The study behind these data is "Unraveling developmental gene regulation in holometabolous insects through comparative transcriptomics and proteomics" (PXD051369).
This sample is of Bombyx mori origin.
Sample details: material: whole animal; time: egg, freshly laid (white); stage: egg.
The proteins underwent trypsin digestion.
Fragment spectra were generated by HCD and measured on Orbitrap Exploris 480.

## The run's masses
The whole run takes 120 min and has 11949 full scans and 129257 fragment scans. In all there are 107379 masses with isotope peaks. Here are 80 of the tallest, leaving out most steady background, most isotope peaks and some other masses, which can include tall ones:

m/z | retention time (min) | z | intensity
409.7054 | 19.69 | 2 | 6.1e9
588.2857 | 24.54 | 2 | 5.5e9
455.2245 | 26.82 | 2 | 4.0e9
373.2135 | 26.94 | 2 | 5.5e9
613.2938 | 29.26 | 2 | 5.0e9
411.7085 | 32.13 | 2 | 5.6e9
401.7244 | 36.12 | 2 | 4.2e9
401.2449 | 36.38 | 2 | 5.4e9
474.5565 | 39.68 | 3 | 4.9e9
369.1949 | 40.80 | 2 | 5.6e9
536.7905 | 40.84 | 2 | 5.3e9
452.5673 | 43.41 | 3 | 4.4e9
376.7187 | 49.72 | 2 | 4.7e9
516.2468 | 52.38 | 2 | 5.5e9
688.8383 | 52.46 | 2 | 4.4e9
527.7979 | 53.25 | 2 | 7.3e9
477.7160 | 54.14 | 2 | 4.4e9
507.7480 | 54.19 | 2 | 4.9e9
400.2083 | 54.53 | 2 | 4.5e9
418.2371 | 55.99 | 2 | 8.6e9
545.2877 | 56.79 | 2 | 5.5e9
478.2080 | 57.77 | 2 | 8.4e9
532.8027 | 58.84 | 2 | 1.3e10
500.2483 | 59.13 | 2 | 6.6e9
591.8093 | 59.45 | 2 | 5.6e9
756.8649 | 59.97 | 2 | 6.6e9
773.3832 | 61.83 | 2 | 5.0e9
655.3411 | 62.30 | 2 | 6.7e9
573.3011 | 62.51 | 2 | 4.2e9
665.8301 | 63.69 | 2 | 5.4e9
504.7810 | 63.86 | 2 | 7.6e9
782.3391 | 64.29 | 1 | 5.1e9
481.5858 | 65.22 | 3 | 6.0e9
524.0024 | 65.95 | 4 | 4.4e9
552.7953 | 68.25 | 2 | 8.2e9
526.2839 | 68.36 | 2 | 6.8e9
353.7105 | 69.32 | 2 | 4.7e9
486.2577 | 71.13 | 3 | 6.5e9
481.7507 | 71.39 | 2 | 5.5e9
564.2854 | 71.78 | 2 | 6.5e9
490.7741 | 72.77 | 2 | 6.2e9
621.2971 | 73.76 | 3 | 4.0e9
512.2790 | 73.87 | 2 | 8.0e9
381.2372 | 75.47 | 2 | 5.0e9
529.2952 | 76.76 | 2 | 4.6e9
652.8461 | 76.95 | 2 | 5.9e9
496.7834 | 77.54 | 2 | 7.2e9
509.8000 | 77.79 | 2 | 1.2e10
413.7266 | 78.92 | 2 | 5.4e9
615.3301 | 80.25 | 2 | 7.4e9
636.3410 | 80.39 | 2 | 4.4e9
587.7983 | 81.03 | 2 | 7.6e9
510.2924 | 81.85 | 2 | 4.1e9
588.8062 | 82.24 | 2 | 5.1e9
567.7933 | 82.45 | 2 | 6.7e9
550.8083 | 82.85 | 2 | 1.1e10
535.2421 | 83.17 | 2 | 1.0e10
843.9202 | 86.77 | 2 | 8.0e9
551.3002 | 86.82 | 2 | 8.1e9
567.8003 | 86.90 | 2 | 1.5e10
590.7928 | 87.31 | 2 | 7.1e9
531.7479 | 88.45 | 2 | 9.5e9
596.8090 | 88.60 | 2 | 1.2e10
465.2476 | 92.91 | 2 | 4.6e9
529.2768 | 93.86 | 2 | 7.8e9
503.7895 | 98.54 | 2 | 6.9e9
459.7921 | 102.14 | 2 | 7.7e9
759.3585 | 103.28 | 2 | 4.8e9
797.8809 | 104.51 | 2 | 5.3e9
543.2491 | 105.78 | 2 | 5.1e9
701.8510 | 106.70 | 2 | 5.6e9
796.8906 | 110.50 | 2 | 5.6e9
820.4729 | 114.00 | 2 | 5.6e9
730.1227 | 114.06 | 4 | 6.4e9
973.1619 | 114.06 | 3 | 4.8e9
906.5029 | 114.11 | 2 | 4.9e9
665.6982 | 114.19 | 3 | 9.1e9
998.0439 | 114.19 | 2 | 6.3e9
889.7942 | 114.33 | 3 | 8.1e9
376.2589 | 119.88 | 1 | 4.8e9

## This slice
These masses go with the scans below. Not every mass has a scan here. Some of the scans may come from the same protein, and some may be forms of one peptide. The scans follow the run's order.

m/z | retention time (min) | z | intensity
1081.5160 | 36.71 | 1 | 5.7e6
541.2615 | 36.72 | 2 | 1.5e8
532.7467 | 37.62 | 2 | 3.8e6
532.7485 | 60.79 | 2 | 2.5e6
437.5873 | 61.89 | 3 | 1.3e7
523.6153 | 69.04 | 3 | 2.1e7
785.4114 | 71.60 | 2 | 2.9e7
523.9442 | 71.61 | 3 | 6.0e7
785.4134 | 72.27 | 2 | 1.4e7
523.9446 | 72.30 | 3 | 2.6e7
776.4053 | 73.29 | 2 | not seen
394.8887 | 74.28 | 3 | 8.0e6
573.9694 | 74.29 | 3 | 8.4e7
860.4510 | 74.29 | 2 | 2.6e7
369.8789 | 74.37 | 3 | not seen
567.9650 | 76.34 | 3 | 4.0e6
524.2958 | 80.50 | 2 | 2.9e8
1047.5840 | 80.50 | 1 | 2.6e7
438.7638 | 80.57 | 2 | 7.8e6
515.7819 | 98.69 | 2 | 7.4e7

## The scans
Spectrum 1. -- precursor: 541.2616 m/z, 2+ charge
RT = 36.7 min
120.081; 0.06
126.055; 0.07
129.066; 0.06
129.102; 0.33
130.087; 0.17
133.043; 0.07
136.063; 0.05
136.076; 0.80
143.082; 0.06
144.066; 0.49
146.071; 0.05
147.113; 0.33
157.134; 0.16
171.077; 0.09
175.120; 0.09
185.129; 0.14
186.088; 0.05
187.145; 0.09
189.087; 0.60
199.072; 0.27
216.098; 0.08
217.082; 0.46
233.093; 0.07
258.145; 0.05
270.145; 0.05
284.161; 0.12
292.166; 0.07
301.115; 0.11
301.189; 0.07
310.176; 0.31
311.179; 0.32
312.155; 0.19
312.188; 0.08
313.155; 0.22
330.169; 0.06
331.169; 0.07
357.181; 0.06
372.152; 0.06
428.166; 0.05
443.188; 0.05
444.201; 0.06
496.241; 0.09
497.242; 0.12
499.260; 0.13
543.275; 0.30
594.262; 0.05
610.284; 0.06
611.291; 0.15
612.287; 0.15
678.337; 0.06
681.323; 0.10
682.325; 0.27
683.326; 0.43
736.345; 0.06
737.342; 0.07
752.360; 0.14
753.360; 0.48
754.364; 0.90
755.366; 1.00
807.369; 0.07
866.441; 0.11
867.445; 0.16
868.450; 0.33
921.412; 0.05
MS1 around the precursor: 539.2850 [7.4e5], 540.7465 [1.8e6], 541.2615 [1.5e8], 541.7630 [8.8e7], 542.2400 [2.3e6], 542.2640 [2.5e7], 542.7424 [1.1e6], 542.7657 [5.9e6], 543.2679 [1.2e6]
Peak annotations: [(129.102, "y1-H2O"), (130.087, "y1-NH3"), (136.076, "immonium Y"), (147.113, "y1"), (189.087, "a2"), (199.072, "b2-H2O"), (217.082, "b2"), (292.166, "y2-H2O"), (301.115, "internal NGE"), (310.176, "y2"), (312.155, "b3-H2O"), (330.169, "b3"), (372.152, "internal ANGE"), (496.241, "y4"), (610.284, "y5"), (681.323, "y6"), (752.360, "y7")]
Peptide candidates:
* DTIAANGEYK, 99%
Protein: Apolipophorin protein (I, G1UIS8)

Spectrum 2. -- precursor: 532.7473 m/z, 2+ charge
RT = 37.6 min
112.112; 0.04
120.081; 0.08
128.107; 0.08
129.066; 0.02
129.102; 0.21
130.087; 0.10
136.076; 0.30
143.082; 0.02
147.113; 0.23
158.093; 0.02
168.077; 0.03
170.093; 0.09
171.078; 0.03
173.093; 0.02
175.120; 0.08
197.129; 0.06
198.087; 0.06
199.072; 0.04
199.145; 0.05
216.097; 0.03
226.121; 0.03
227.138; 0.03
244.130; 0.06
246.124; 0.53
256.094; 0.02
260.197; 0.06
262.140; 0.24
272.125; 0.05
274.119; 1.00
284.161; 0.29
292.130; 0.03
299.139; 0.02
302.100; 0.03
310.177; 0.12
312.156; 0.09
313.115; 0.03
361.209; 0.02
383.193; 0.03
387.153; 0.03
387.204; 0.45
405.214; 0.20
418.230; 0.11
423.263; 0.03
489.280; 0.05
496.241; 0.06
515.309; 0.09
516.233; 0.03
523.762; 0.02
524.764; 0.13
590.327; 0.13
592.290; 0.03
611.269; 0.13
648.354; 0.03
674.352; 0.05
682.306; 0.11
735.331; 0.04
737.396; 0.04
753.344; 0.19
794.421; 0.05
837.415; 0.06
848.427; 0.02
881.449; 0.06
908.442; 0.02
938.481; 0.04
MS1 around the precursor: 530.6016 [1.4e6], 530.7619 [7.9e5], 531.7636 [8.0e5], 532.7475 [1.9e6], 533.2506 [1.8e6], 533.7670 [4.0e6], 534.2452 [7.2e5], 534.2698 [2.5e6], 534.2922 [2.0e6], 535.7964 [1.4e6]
Relative to scan 1, this peptide measures about 17.03 Da lighter. The peaks in common include scan 1's y1, y2 and y4. Moved by the same mass: that scan's y7 to 735.331.
Peak annotations: [(129.102, "y1-H2O"), (130.087, "y1-NH3"), (136.076, "immonium Y"), (147.113, "y1"), (199.072, "b2-H2O"), (310.177, "y2"), (312.156, "b3-H2O"), (383.193, "b4-H2O"), (496.241, "y4"), (735.331, "y7")]
Peptide candidates:
* DTIAAN[-17.0265]GEYK, 75%
* something unlisted, 25%
Protein: Apolipophorin protein (I, G1UIS8), if the peptide is right

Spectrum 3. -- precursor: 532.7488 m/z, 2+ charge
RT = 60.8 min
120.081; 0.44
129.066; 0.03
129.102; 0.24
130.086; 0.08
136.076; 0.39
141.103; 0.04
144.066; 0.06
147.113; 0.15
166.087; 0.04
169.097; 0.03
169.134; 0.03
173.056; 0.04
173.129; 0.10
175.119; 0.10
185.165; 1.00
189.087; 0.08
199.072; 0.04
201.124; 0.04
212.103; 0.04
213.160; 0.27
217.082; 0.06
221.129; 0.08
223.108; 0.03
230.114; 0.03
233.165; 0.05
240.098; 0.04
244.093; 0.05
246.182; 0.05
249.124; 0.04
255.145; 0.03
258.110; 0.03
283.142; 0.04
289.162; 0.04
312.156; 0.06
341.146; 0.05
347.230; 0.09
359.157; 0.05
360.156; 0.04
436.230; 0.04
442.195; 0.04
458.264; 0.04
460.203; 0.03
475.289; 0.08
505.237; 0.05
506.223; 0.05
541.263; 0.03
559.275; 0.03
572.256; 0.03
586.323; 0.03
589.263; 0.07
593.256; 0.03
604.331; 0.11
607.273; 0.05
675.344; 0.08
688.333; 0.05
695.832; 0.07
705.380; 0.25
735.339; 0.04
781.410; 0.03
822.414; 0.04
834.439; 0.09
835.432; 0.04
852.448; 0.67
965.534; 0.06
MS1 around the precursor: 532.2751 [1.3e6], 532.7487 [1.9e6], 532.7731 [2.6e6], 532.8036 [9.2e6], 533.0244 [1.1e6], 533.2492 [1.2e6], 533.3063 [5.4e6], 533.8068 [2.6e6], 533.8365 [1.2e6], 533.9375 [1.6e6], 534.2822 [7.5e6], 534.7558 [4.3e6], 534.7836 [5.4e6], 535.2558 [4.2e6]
Peak annotations: [(129.102, "y1-H2O"), (130.086, "y1-NH3"), (136.076, "immonium Y"), (147.113, "y1"), (189.087, "a2"), (199.072, "b2-H2O"), (217.082, "b2"), (312.156, "b3-H2O"), (359.157, "y7-H2O^2"), (593.256, "y5"), (735.339, "y7")]
Peptide candidates:
* DTIAAN[-17.0265]GEYK, 35%
* something unlisted, 65%
Protein: Apolipophorin protein (I, G1UIS8), if the peptide is right

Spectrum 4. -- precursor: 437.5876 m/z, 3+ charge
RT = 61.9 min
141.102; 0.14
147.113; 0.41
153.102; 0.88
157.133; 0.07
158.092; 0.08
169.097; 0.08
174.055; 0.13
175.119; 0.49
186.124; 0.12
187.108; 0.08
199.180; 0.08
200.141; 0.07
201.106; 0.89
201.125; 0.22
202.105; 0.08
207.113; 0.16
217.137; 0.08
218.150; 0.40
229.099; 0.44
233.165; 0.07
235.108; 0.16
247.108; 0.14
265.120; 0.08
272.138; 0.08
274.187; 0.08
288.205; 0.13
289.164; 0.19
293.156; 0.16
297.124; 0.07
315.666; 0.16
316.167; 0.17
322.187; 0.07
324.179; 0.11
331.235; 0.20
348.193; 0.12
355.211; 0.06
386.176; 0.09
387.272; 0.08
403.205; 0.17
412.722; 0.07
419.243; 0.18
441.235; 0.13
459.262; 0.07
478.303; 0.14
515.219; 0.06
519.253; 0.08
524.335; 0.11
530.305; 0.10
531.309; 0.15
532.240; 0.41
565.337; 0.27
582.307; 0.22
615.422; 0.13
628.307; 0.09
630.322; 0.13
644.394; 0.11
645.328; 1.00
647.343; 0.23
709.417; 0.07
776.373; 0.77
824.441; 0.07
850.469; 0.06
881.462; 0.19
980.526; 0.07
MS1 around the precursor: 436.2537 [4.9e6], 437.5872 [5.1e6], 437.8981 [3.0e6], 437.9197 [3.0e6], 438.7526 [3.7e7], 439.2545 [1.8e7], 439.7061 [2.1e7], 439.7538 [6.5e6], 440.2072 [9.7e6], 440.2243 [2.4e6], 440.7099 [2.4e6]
Peak annotations: [(147.113, "y1"), (158.092, "b2-H2O^2"), (200.141, "y2-H2O"), (201.125, "y2-NH3"), (218.150, "y2"), (315.666, "b5-NH3^2"), (316.167, "b2-NH3"), (324.179, "b5^2"), (331.235, "y3"), (348.193, "internal SFL"), (478.303, "y4"), (565.337, "y5"), (630.322, "b5-NH3"), (850.469, "y8"), (980.526, "b8")]
Peptide candidates:
* K[+57.0215]FKADVSFLAK, 80%
* [+57.0215]-KFKADVSFLAK, 5%
Protein: Apolipophorin protein (I, G1UIS8)

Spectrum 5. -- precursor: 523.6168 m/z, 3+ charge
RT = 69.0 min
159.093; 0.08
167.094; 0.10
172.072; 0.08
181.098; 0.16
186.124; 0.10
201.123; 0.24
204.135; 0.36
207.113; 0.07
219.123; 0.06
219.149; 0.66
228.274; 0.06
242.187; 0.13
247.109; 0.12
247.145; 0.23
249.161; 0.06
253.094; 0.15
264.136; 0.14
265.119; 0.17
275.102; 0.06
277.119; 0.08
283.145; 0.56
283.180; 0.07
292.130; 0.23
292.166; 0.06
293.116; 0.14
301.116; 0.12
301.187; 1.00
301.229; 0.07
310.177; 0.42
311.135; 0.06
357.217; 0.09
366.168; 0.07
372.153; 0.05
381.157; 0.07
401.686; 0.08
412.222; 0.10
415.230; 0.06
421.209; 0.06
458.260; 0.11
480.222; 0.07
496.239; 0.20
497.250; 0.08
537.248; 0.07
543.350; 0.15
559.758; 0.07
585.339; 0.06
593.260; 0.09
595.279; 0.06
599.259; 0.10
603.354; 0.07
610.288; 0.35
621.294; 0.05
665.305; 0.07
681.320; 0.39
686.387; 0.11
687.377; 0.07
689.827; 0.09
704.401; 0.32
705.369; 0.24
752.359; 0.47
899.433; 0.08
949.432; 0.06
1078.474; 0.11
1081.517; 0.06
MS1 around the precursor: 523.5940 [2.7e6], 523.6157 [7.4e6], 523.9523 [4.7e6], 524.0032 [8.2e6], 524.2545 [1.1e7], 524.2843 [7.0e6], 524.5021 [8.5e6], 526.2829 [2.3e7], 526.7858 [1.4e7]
Compared with scan 1, this peptide measures about 487.32 Da heavier. Recurring here: scan 1's y2, y4, y5, y6 and y7. Moved by the same mass: scan 1's b2 to 704.401 (b6 here).
Peak annotations: [(219.149, "a2"), (247.145, "b2"), (292.166, "y2-H2O"), (301.116, "internal NGE"), (310.177, "y2"), (357.217, "internal LKD"), (372.153, "internal ANGE"), (421.209, "y3-H2O"), (458.260, "internal LKDT"), (496.239, "y4"), (585.339, "b5-H2O"), (593.260, "y5-NH3"), (603.354, "b5"), (610.288, "y5"), (681.320, "y6"), (686.387, "b6-H2O"), (687.377, "b6-NH3"), (704.401, "b6"), (752.359, "y7"), (1081.517, "y10")]
Peptide candidates:
* FVLKDTIAANGEYK, 99%
Protein: Apolipophorin protein (I, G1UIS8)

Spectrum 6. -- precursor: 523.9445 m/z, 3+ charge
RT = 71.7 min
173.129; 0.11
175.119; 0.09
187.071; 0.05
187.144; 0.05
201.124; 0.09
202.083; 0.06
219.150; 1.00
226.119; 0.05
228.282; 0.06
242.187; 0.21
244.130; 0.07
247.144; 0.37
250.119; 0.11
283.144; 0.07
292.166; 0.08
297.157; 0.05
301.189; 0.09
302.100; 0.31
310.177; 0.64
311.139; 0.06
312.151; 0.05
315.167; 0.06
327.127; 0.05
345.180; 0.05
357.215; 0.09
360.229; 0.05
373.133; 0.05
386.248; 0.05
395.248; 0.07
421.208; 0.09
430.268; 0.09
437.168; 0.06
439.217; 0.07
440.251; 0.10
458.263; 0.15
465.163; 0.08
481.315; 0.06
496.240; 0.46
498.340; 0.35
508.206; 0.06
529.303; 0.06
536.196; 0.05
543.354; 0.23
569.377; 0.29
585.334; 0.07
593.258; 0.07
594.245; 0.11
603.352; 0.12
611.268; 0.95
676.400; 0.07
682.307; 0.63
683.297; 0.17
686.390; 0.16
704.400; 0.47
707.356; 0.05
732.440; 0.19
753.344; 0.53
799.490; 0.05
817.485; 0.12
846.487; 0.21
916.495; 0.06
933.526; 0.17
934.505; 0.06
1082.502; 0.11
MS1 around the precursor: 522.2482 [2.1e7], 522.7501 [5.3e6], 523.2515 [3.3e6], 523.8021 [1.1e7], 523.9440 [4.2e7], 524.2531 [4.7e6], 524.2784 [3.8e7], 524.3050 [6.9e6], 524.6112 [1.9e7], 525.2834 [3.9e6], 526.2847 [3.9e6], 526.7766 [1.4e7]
Compared with scan 5, the neutral mass is about 0.98 Da heavier. Shared peaks include scan 5's b2, b5, b6, y2 and y4. Shifted by that mass: that scan's y5 to 611.268, y6 to 682.307, y7 to 753.344, y10 to 1082.502.
Peak annotations: [(187.071, "internal AN[+0.9840]"), (219.150, "a2"), (242.187, "internal LK"), (244.130, "internal KD"), (247.144, "b2"), (292.166, "y2-H2O"), (302.100, "internal N[+0.9840]GE"), (310.177, "y2"), (345.180, "internal KDT"), (357.215, "internal LKD"), (360.229, "b3"), (373.133, "internal AN[+0.9840]GE"), (421.208, "y3-H2O"), (439.217, "y3"), (458.263, "internal LKDT"), (465.163, "internal N[+0.9840]GEY"), (496.240, "y4"), (593.258, "y5-H2O"), (594.245, "y5-NH3"), (603.352, "b5"), (611.268, "y5"), (676.400, "a6"), (682.307, "y6"), (686.390, "b6-H2O"), (704.400, "b6"), (753.344, "y7"), (817.485, "b7"), (1082.502, "y10")]
Peptide candidates:
* FVLKDTIAAN[+0.9840]GEYK, 99%
Protein: Apolipophorin protein (I, G1UIS8)

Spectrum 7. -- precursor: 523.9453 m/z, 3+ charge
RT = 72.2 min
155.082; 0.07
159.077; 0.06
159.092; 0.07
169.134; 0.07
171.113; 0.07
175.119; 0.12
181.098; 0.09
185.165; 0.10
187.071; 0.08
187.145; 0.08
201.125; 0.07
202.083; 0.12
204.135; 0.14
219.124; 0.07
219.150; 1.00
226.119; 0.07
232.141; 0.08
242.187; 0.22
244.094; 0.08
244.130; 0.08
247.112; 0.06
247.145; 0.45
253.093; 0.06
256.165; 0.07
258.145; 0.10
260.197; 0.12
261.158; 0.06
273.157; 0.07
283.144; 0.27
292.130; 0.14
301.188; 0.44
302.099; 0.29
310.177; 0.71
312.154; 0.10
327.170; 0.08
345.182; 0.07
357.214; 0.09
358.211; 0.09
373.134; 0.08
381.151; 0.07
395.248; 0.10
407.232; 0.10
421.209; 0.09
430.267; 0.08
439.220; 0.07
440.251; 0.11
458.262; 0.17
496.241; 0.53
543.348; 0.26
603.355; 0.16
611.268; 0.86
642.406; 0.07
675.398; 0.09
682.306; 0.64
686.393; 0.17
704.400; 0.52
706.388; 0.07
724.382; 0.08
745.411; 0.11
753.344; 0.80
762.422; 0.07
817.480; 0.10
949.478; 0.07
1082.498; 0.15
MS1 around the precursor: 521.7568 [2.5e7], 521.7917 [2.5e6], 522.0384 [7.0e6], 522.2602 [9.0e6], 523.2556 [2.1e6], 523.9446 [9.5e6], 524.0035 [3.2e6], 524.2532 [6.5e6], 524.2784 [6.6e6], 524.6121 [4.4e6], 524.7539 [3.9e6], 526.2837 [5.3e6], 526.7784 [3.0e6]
Same precursor as scan 6. The peaks in common include that scan's b7, y2, y3, y4, y5, y6, y7 and y10.
Peak annotations: [(159.077, "internal AN[+0.9840]-CO"), (187.071, "internal AN[+0.9840]"), (219.150, "a2"), (242.187, "internal LK"), (244.094, "internal AN[+0.9840]G"), (244.130, "internal KD"), (247.145, "b2"), (256.165, "internal IAA"), (302.099, "internal N[+0.9840]GE"), (310.177, "y2"), (357.214, "internal LKD"), (373.134, "internal AN[+0.9840]GE"), (421.209, "y3-H2O"), (439.220, "y3"), (458.262, "internal LKDT"), (496.241, "y4"), (603.355, "b5"), (611.268, "y5"), (682.306, "y6"), (686.393, "b6-H2O"), (704.400, "b6"), (753.344, "y7"), (817.480, "b7"), (1082.498, "y10")]
Peptide candidates:
* FVLKDTIAAN[+0.9840]GEYK, 99%
Protein: Apolipophorin protein (I, G1UIS8)

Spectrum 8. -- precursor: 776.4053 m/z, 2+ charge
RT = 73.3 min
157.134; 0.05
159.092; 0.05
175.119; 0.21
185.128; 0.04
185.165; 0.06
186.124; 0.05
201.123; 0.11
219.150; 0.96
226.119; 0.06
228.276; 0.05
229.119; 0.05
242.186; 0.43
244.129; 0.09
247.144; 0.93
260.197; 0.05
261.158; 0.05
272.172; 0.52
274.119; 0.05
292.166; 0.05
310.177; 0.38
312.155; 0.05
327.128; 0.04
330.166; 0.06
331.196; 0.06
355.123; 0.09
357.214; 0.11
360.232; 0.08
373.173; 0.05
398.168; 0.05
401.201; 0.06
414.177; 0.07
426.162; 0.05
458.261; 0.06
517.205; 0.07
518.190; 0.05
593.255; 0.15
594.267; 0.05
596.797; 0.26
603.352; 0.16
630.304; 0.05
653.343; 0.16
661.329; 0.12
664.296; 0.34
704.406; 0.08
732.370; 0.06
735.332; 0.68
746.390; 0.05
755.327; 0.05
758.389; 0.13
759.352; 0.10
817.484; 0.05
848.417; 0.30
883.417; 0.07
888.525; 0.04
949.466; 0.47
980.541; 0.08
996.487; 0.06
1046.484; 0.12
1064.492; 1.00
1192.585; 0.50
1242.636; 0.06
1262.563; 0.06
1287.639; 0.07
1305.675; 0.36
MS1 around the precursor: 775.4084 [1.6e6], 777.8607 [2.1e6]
Against scan 5, this peptide measures about 17.03 Da lighter. Shared peaks include scan 5's b2, b5, b6 and y2. Shifted by that mass: that scan's y5 to 593.255, y6 to 664.296, y7 to 735.332, y10 to 1064.492.
Peak annotations: [(157.134, "internal IA-CO"), (185.128, "internal IA"), (219.150, "a2"), (242.186, "internal LK"), (244.129, "internal KD"), (247.144, "b2"), (292.166, "y2-H2O"), (310.177, "y2"), (312.155, "internal DTI-H2O"), (330.166, "internal DTI"), (357.214, "internal LKD"), (360.232, "b3"), (401.201, "internal DTIA"), (458.261, "internal LKDT"), (593.255, "y5"), (596.797, "y11^2"), (603.352, "b5"), (653.343, "y12^2"), (664.296, "y6"), (704.406, "b6"), (735.332, "y7"), (817.484, "b7"), (848.417, "y8"), (888.525, "b8"), (949.466, "y9"), (1046.484, "y10-H2O"), (1064.492, "y10"), (1192.585, "y11"), (1242.636, "b12"), (1305.675, "y12")]
Peptide candidates:
* FVLKDTIAAN[-17.0265]GEYK, 70%
* something unlisted, 30%
Protein: Apolipophorin protein (I, G1UIS8), if the peptide is right

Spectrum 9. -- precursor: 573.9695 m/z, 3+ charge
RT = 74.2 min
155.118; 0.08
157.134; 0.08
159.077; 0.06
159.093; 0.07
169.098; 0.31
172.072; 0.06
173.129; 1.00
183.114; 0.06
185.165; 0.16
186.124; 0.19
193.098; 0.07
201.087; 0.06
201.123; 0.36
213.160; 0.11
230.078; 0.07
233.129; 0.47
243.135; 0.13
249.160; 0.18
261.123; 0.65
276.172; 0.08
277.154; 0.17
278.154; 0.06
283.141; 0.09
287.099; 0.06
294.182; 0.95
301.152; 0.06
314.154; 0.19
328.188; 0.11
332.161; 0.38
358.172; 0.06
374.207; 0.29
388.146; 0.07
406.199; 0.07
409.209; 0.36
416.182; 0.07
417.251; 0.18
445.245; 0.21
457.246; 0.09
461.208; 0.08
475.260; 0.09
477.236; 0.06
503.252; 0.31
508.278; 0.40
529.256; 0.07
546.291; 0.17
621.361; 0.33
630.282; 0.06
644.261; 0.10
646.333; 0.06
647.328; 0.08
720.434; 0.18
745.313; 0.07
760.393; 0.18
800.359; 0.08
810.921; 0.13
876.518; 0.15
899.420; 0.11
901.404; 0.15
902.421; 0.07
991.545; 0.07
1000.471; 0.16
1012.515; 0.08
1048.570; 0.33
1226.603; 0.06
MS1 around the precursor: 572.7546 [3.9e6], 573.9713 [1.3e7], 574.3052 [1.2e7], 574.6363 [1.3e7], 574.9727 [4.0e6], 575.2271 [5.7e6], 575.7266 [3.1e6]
Peak annotations: [(159.077, "internal TG"), (172.072, "internal GN"), (173.129, "a2"), (183.114, "b2-H2O"), (185.165, "internal VI-CO"), (186.124, "internal GK"), (201.123, "b2"), (213.160, "internal VI"), (230.078, "internal ND"), (276.172, "y2-H2O"), (277.154, "y2-NH3"), (287.099, "internal GND"), (294.182, "y2"), (301.152, "internal DGK"), (328.188, "internal IVD"), (358.172, "internal DGKG"), (388.146, "internal TGND"), (409.209, "y3"), (508.278, "y4"), (621.361, "y5"), (720.434, "y6"), (760.393, "y15^2"), (810.921, "y16^2"), (876.518, "y8"), (901.404, "b10"), (991.545, "y9"), (1000.471, "b11"), (1048.570, "y10")]
Peptide candidates:
* VTGNDGKGN[+0.9840]GVVIVDFK, 99%
Protein: Apolipophorin protein (I, G1UIS8)

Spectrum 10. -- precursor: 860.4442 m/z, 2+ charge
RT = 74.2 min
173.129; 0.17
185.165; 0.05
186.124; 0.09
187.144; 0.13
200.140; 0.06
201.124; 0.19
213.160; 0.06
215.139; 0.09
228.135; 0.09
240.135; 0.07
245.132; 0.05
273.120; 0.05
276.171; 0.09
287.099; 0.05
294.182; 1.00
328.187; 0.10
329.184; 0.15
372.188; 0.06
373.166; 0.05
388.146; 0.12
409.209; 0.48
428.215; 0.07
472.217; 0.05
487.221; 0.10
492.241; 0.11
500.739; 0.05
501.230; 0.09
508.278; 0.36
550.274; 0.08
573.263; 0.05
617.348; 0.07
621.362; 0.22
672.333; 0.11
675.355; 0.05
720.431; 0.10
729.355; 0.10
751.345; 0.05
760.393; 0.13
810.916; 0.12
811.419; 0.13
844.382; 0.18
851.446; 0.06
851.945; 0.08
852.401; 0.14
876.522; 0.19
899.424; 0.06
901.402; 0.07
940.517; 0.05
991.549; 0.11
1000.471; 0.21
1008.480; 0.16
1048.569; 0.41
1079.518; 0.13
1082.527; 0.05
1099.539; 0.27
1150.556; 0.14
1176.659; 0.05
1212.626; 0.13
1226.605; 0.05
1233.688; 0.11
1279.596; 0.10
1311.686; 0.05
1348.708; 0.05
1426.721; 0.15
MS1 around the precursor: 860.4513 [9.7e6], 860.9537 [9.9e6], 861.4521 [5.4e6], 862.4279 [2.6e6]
The same neutral mass as scan 9, at another charge and at about the same time. Recurring here: that scan's y4, y5, y6, y8, y9, y10, y15^2 and y16^2.
Peak annotations: [(173.129, "a2"), (185.165, "internal VI-CO"), (186.124, "internal GK"), (201.124, "b2"), (213.160, "internal VI"), (240.135, "b3-H2O"), (273.120, "internal TGN"), (276.171, "y2-H2O"), (287.099, "internal GND"), (294.182, "y2"), (328.187, "internal IVD"), (372.188, "b4"), (388.146, "internal TGND"), (409.209, "y3"), (500.739, "b11^2"), (508.278, "y4"), (550.274, "b12^2"), (617.348, "y12^2"), (621.362, "y5"), (672.333, "b7"), (720.431, "y6"), (729.355, "b8"), (760.393, "y15^2"), (810.916, "y16^2"), (811.419, "y16^2 iso1"), (844.382, "b9"), (851.446, "precursor-H2O^2"), (851.945, "precursor-NH3^2"), (876.522, "y8"), (901.402, "b10"), (991.549, "y9"), (1000.471, "b11"), (1048.569, "y10"), (1099.539, "b12"), (1176.659, "y11"), (1212.626, "b13"), (1233.688, "y12"), (1311.686, "b14"), (1348.708, "y13"), (1426.721, "b15")]
Peptide candidates:
* VTGNDGKGN[+0.9840]GVVIVDFK, 90%
Protein: Apolipophorin protein (I, G1UIS8)

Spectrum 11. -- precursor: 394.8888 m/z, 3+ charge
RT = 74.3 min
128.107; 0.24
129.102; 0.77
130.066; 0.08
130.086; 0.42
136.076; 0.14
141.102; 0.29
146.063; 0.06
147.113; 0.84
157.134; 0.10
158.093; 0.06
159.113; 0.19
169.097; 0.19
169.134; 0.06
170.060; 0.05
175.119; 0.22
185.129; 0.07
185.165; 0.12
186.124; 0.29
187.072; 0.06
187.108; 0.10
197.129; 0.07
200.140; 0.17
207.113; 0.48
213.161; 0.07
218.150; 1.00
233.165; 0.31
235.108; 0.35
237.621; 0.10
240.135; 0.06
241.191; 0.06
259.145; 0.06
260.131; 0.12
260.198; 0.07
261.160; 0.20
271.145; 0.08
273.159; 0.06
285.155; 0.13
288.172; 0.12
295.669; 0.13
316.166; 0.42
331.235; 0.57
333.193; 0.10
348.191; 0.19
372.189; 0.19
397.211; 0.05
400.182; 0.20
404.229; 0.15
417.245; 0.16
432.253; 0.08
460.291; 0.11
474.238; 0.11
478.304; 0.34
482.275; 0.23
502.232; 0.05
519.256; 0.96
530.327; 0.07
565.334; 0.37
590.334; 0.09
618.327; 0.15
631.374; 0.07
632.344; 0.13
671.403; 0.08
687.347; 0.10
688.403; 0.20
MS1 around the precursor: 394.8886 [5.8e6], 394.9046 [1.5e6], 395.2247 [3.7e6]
Peak annotations: [(129.102, "y1-H2O"), (130.086, "y1-NH3"), (147.113, "y1"), (157.134, "internal LA-CO"), (158.093, "b2-H2O^2"), (159.113, "internal VS-CO"), (169.097, "internal VS-H2O"), (185.129, "internal LA"), (187.072, "internal AD"), (187.108, "internal VS"), (200.140, "y2-H2O"), (207.113, "internal SF-CO"), (218.150, "y2"), (233.165, "internal FL-CO"), (235.108, "internal SF"), (260.131, "b4^2"), (261.160, "internal FL"), (316.166, "b2-NH3"), (331.235, "y3"), (333.193, "b2"), (348.191, "internal SFL"), (372.189, "internal K[+57.0215]AD"), (404.229, "b3"), (460.291, "y4-H2O"), (478.304, "y4"), (502.232, "b4-NH3"), (519.256, "b4"), (565.334, "y5"), (590.334, "a5"), (618.327, "b5"), (687.347, "b6-H2O")]
Peptide candidates:
* FK[+57.0215]ADVSFLAK, 45%
* [+57.0215]-FKADVSFLAK, 25%
* something unlisted, 30%
Protein: Apolipophorin protein (I, G1UIS8), if the peptide is right

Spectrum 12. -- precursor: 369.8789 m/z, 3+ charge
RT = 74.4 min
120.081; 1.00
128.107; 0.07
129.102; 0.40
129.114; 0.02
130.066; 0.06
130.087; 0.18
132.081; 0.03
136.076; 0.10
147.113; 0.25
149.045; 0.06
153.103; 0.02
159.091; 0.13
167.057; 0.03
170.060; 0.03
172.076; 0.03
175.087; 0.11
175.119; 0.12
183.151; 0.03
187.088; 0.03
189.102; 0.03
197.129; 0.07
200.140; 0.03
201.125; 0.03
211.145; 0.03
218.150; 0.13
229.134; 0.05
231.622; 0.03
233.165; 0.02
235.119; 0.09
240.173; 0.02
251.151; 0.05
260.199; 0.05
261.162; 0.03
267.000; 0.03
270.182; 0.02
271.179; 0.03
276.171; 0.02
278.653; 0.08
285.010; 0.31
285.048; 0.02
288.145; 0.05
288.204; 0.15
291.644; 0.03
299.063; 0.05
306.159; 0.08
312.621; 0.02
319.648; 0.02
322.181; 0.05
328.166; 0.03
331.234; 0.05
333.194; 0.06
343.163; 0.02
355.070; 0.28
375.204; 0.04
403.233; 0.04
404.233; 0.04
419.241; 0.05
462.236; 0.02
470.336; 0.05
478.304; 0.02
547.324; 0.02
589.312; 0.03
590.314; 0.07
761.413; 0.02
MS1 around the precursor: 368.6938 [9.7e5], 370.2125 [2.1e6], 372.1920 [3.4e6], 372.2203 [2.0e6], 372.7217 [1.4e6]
Peak annotations: [(120.081, "immonium F"), (129.102, "y1-H2O"), (130.087, "y1-NH3"), (147.113, "y1"), (200.140, "y2-H2O"), (201.125, "y2-NH3"), (218.150, "y2"), (231.622, "b4^2"), (276.171, "b2"), (331.234, "y3"), (462.236, "b4"), (478.304, "y4"), (547.324, "y5")]
Peptide candidates:
* FKADVS[-18.0106]FLAK, 85%
* something unlisted, 15%
Protein: Apolipophorin protein (I, G1UIS8)

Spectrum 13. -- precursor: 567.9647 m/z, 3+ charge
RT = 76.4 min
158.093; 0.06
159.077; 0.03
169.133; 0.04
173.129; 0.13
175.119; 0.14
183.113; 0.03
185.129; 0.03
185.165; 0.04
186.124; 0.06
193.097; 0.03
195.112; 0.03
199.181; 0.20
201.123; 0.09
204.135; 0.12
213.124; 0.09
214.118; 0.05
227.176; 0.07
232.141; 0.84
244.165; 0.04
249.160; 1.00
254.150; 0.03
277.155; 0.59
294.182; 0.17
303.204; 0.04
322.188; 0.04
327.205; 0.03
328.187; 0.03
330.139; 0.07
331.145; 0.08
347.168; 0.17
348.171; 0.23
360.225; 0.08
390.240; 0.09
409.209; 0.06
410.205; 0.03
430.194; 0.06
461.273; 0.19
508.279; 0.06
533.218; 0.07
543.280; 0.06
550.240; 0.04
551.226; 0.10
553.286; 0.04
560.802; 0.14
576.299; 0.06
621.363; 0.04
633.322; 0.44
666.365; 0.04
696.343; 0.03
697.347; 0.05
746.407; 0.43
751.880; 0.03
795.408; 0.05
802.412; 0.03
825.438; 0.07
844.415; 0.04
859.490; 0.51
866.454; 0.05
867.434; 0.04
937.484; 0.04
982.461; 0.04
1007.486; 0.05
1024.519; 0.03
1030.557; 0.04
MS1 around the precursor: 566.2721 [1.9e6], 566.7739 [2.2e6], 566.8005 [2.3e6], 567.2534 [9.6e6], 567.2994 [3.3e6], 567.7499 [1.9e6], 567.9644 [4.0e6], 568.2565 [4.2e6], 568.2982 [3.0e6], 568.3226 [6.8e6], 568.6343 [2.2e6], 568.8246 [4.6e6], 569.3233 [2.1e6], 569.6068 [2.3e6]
Peak annotations: nothing assigned
Peptide candidates: not identified

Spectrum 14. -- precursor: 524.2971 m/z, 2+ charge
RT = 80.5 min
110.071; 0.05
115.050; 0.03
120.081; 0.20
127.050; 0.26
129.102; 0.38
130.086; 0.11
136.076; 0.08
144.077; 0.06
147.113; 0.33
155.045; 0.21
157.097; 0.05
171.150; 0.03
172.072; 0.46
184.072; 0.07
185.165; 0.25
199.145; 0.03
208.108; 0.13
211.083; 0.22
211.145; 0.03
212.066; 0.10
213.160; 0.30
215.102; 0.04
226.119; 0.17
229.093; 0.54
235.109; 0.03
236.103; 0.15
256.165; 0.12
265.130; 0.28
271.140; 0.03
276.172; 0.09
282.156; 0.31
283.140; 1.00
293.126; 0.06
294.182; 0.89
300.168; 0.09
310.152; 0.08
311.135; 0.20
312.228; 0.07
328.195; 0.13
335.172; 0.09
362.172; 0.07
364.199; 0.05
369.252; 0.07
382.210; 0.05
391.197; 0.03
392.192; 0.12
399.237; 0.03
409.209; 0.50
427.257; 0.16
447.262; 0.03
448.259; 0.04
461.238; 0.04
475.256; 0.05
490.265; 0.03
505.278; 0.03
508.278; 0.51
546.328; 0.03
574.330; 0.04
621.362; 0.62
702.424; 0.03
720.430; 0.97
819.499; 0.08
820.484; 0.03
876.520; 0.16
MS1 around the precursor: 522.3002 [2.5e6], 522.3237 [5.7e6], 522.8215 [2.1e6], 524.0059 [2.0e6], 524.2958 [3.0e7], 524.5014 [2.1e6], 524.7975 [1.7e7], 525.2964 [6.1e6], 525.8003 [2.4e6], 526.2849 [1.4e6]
Against scan 10, this peptide measures about 672.29 Da lighter. The peaks in common include that scan's y2, y3, y4, y5, y6 and y8.
Peak annotations: [(120.081, "immonium F"), (129.102, "y1-H2O"), (130.086, "y1-NH3"), (144.077, "a2"), (147.113, "y1"), (155.045, "b2-NH3"), (157.097, "internal GV"), (171.150, "internal VV-CO"), (172.072, "b2"), (185.165, "internal VI-CO"), (199.145, "internal VV"), (211.083, "b3-H2O"), (212.066, "b3-NH3"), (213.160, "internal VI"), (215.102, "internal VD"), (229.093, "b3"), (256.165, "internal GVV"), (271.140, "internal NGV"), (276.172, "y2-H2O"), (294.182, "y2"), (310.152, "b4-H2O"), (311.135, "b4-NH3"), (312.228, "internal VVI"), (362.172, "internal VDF"), (369.252, "internal GVVI"), (391.197, "y3-H2O"), (409.209, "y3"), (427.257, "internal VIVD"), (475.256, "internal IVDF"), (490.265, "y4-H2O"), (508.278, "y4"), (621.362, "y5"), (702.424, "y6-H2O"), (720.430, "y6"), (819.499, "y7"), (876.520, "y8")]
Peptide candidates:
* GNGVVIVDFK, 99%
Protein: Apolipophorin protein (I, G1UIS8)

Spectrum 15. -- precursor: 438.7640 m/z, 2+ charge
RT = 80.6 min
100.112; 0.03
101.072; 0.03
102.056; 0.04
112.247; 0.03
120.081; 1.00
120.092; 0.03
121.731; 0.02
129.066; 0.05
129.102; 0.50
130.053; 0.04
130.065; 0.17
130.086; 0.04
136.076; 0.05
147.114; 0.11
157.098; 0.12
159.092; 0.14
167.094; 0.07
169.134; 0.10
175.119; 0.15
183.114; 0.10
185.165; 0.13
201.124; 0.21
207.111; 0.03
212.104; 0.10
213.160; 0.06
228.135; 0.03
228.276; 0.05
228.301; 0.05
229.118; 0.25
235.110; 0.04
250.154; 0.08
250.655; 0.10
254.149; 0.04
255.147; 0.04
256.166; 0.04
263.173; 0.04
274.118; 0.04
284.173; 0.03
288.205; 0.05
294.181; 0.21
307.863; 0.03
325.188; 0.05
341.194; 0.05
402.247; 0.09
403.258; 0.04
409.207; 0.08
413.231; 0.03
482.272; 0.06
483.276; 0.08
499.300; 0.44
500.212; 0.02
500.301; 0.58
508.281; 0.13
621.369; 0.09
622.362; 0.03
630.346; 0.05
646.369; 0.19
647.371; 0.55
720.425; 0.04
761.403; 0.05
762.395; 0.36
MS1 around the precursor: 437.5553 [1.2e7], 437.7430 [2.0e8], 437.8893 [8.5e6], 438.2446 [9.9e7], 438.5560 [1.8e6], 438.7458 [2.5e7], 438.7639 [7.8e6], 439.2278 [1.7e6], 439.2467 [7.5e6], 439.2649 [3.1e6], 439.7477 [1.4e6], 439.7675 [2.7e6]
Against scan 14, this peptide measures about 171.07 Da lighter. Shared peaks include that scan's y1, y2, y3, y4, y5 and y6.
Peak annotations: [(120.081, "immonium F"), (129.102, "a2"), (130.086, "y1-NH3"), (147.114, "y1"), (157.098, "b2"), (256.166, "b3"), (294.181, "y2"), (409.207, "y3"), (508.281, "y4"), (621.369, "y5"), (720.425, "y6")]
Peptide candidates:
* GVVIVDFK, 90%
Protein: Apolipophorin protein (I, G1UIS8)

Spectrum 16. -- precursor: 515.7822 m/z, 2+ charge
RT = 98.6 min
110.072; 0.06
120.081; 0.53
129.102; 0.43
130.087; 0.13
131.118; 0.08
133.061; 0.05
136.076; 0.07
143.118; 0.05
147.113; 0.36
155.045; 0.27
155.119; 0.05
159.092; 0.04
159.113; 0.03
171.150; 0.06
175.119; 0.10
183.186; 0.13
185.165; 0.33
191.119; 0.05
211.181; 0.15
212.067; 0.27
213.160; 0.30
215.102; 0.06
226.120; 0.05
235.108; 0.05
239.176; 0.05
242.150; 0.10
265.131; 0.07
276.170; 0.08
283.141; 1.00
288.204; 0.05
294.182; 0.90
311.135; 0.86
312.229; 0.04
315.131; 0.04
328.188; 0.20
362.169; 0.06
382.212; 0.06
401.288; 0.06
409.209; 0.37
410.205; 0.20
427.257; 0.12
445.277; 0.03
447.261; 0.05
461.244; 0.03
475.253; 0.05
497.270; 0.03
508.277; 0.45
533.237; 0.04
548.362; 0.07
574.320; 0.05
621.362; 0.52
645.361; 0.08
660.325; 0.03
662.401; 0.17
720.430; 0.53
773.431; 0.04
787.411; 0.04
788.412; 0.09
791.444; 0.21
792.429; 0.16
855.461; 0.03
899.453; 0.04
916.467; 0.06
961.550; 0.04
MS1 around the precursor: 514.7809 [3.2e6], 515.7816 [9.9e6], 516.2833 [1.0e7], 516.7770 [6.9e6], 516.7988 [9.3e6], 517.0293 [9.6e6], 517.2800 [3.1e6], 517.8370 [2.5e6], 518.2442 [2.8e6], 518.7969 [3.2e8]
Against scan 14, the neutral mass is about 17.03 Da lighter. Shared peaks include scan 14's y1, y2, y3, y4, y5 and y6. Shifted by that mass: scan 14's b2 to 155.045, b3 to 212.067.
Peak annotations: [(120.081, "immonium F"), (129.102, "y1-H2O"), (130.087, "y1-NH3"), (147.113, "y1"), (155.045, "b2"), (185.165, "internal VI-CO"), (212.067, "b3"), (213.160, "internal VI"), (215.102, "internal VD"), (276.170, "y2-H2O"), (283.141, "a4"), (294.182, "y2"), (311.135, "b4"), (312.229, "internal VVI"), (328.188, "internal IVD"), (362.169, "internal VDF"), (382.212, "a5"), (409.209, "y3"), (410.205, "b5"), (427.257, "internal VIVD"), (475.253, "internal IVDF"), (508.277, "y4"), (621.362, "y5"), (720.430, "y6")]
Peptide candidates:
* GN[-17.0265]GVVIVDFK, 75%
* something unlisted, 25%
Protein: Apolipophorin protein (I, G1UIS8), if the peptide is right

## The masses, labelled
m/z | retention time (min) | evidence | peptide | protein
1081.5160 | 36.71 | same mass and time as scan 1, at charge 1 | DTIAANGEYK | I
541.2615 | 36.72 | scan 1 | DTIAANGEYK | I
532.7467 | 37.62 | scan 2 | DTIAAN[-17.0265]GEYK (uncertain) | I, if the peptide is right
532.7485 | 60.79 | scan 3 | DTIAAN[-17.0265]GEYK (only a guess) | I, if the peptide is right
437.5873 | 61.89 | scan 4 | K[+57.0215]FKADVSFLAK (site uncertain) | I
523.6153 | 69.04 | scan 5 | FVLKDTIAANGEYK | I
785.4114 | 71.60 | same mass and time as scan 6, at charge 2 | FVLKDTIAAN[+0.9840]GEYK | I
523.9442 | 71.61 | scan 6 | FVLKDTIAAN[+0.9840]GEYK | I
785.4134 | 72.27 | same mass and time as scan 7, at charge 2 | FVLKDTIAAN[+0.9840]GEYK | I
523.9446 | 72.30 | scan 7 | FVLKDTIAAN[+0.9840]GEYK | I
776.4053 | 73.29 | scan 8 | FVLKDTIAAN[-17.0265]GEYK (uncertain) | I, if the peptide is right
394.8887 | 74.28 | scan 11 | FK[+57.0215]ADVSFLAK (only a guess) | I, if the peptide is right
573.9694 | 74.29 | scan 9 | VTGNDGKGN[+0.9840]GVVIVDFK | I
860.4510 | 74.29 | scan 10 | VTGNDGKGN[+0.9840]GVVIVDFK | I
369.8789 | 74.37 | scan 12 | FKADVS[-18.0106]FLAK | I
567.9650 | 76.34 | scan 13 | no label | -
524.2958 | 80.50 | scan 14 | GNGVVIVDFK | I
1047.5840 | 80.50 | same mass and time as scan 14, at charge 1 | GNGVVIVDFK | I
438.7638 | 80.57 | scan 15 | GVVIVDFK | I
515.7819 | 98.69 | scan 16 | GN[-17.0265]GVVIVDFK (uncertain) | I, if the peptide is right

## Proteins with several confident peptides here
- Scans 1, 4, 5, 6, 7, 9, 10, 12, 14 and 15: 7 peptides of Apolipophorin protein (I, G1UIS8). These scans cover residues 1424-1454 and 1459-1469 of its 3317 residues. Scans 2, 3, 8, 11 and 16 may belong here too.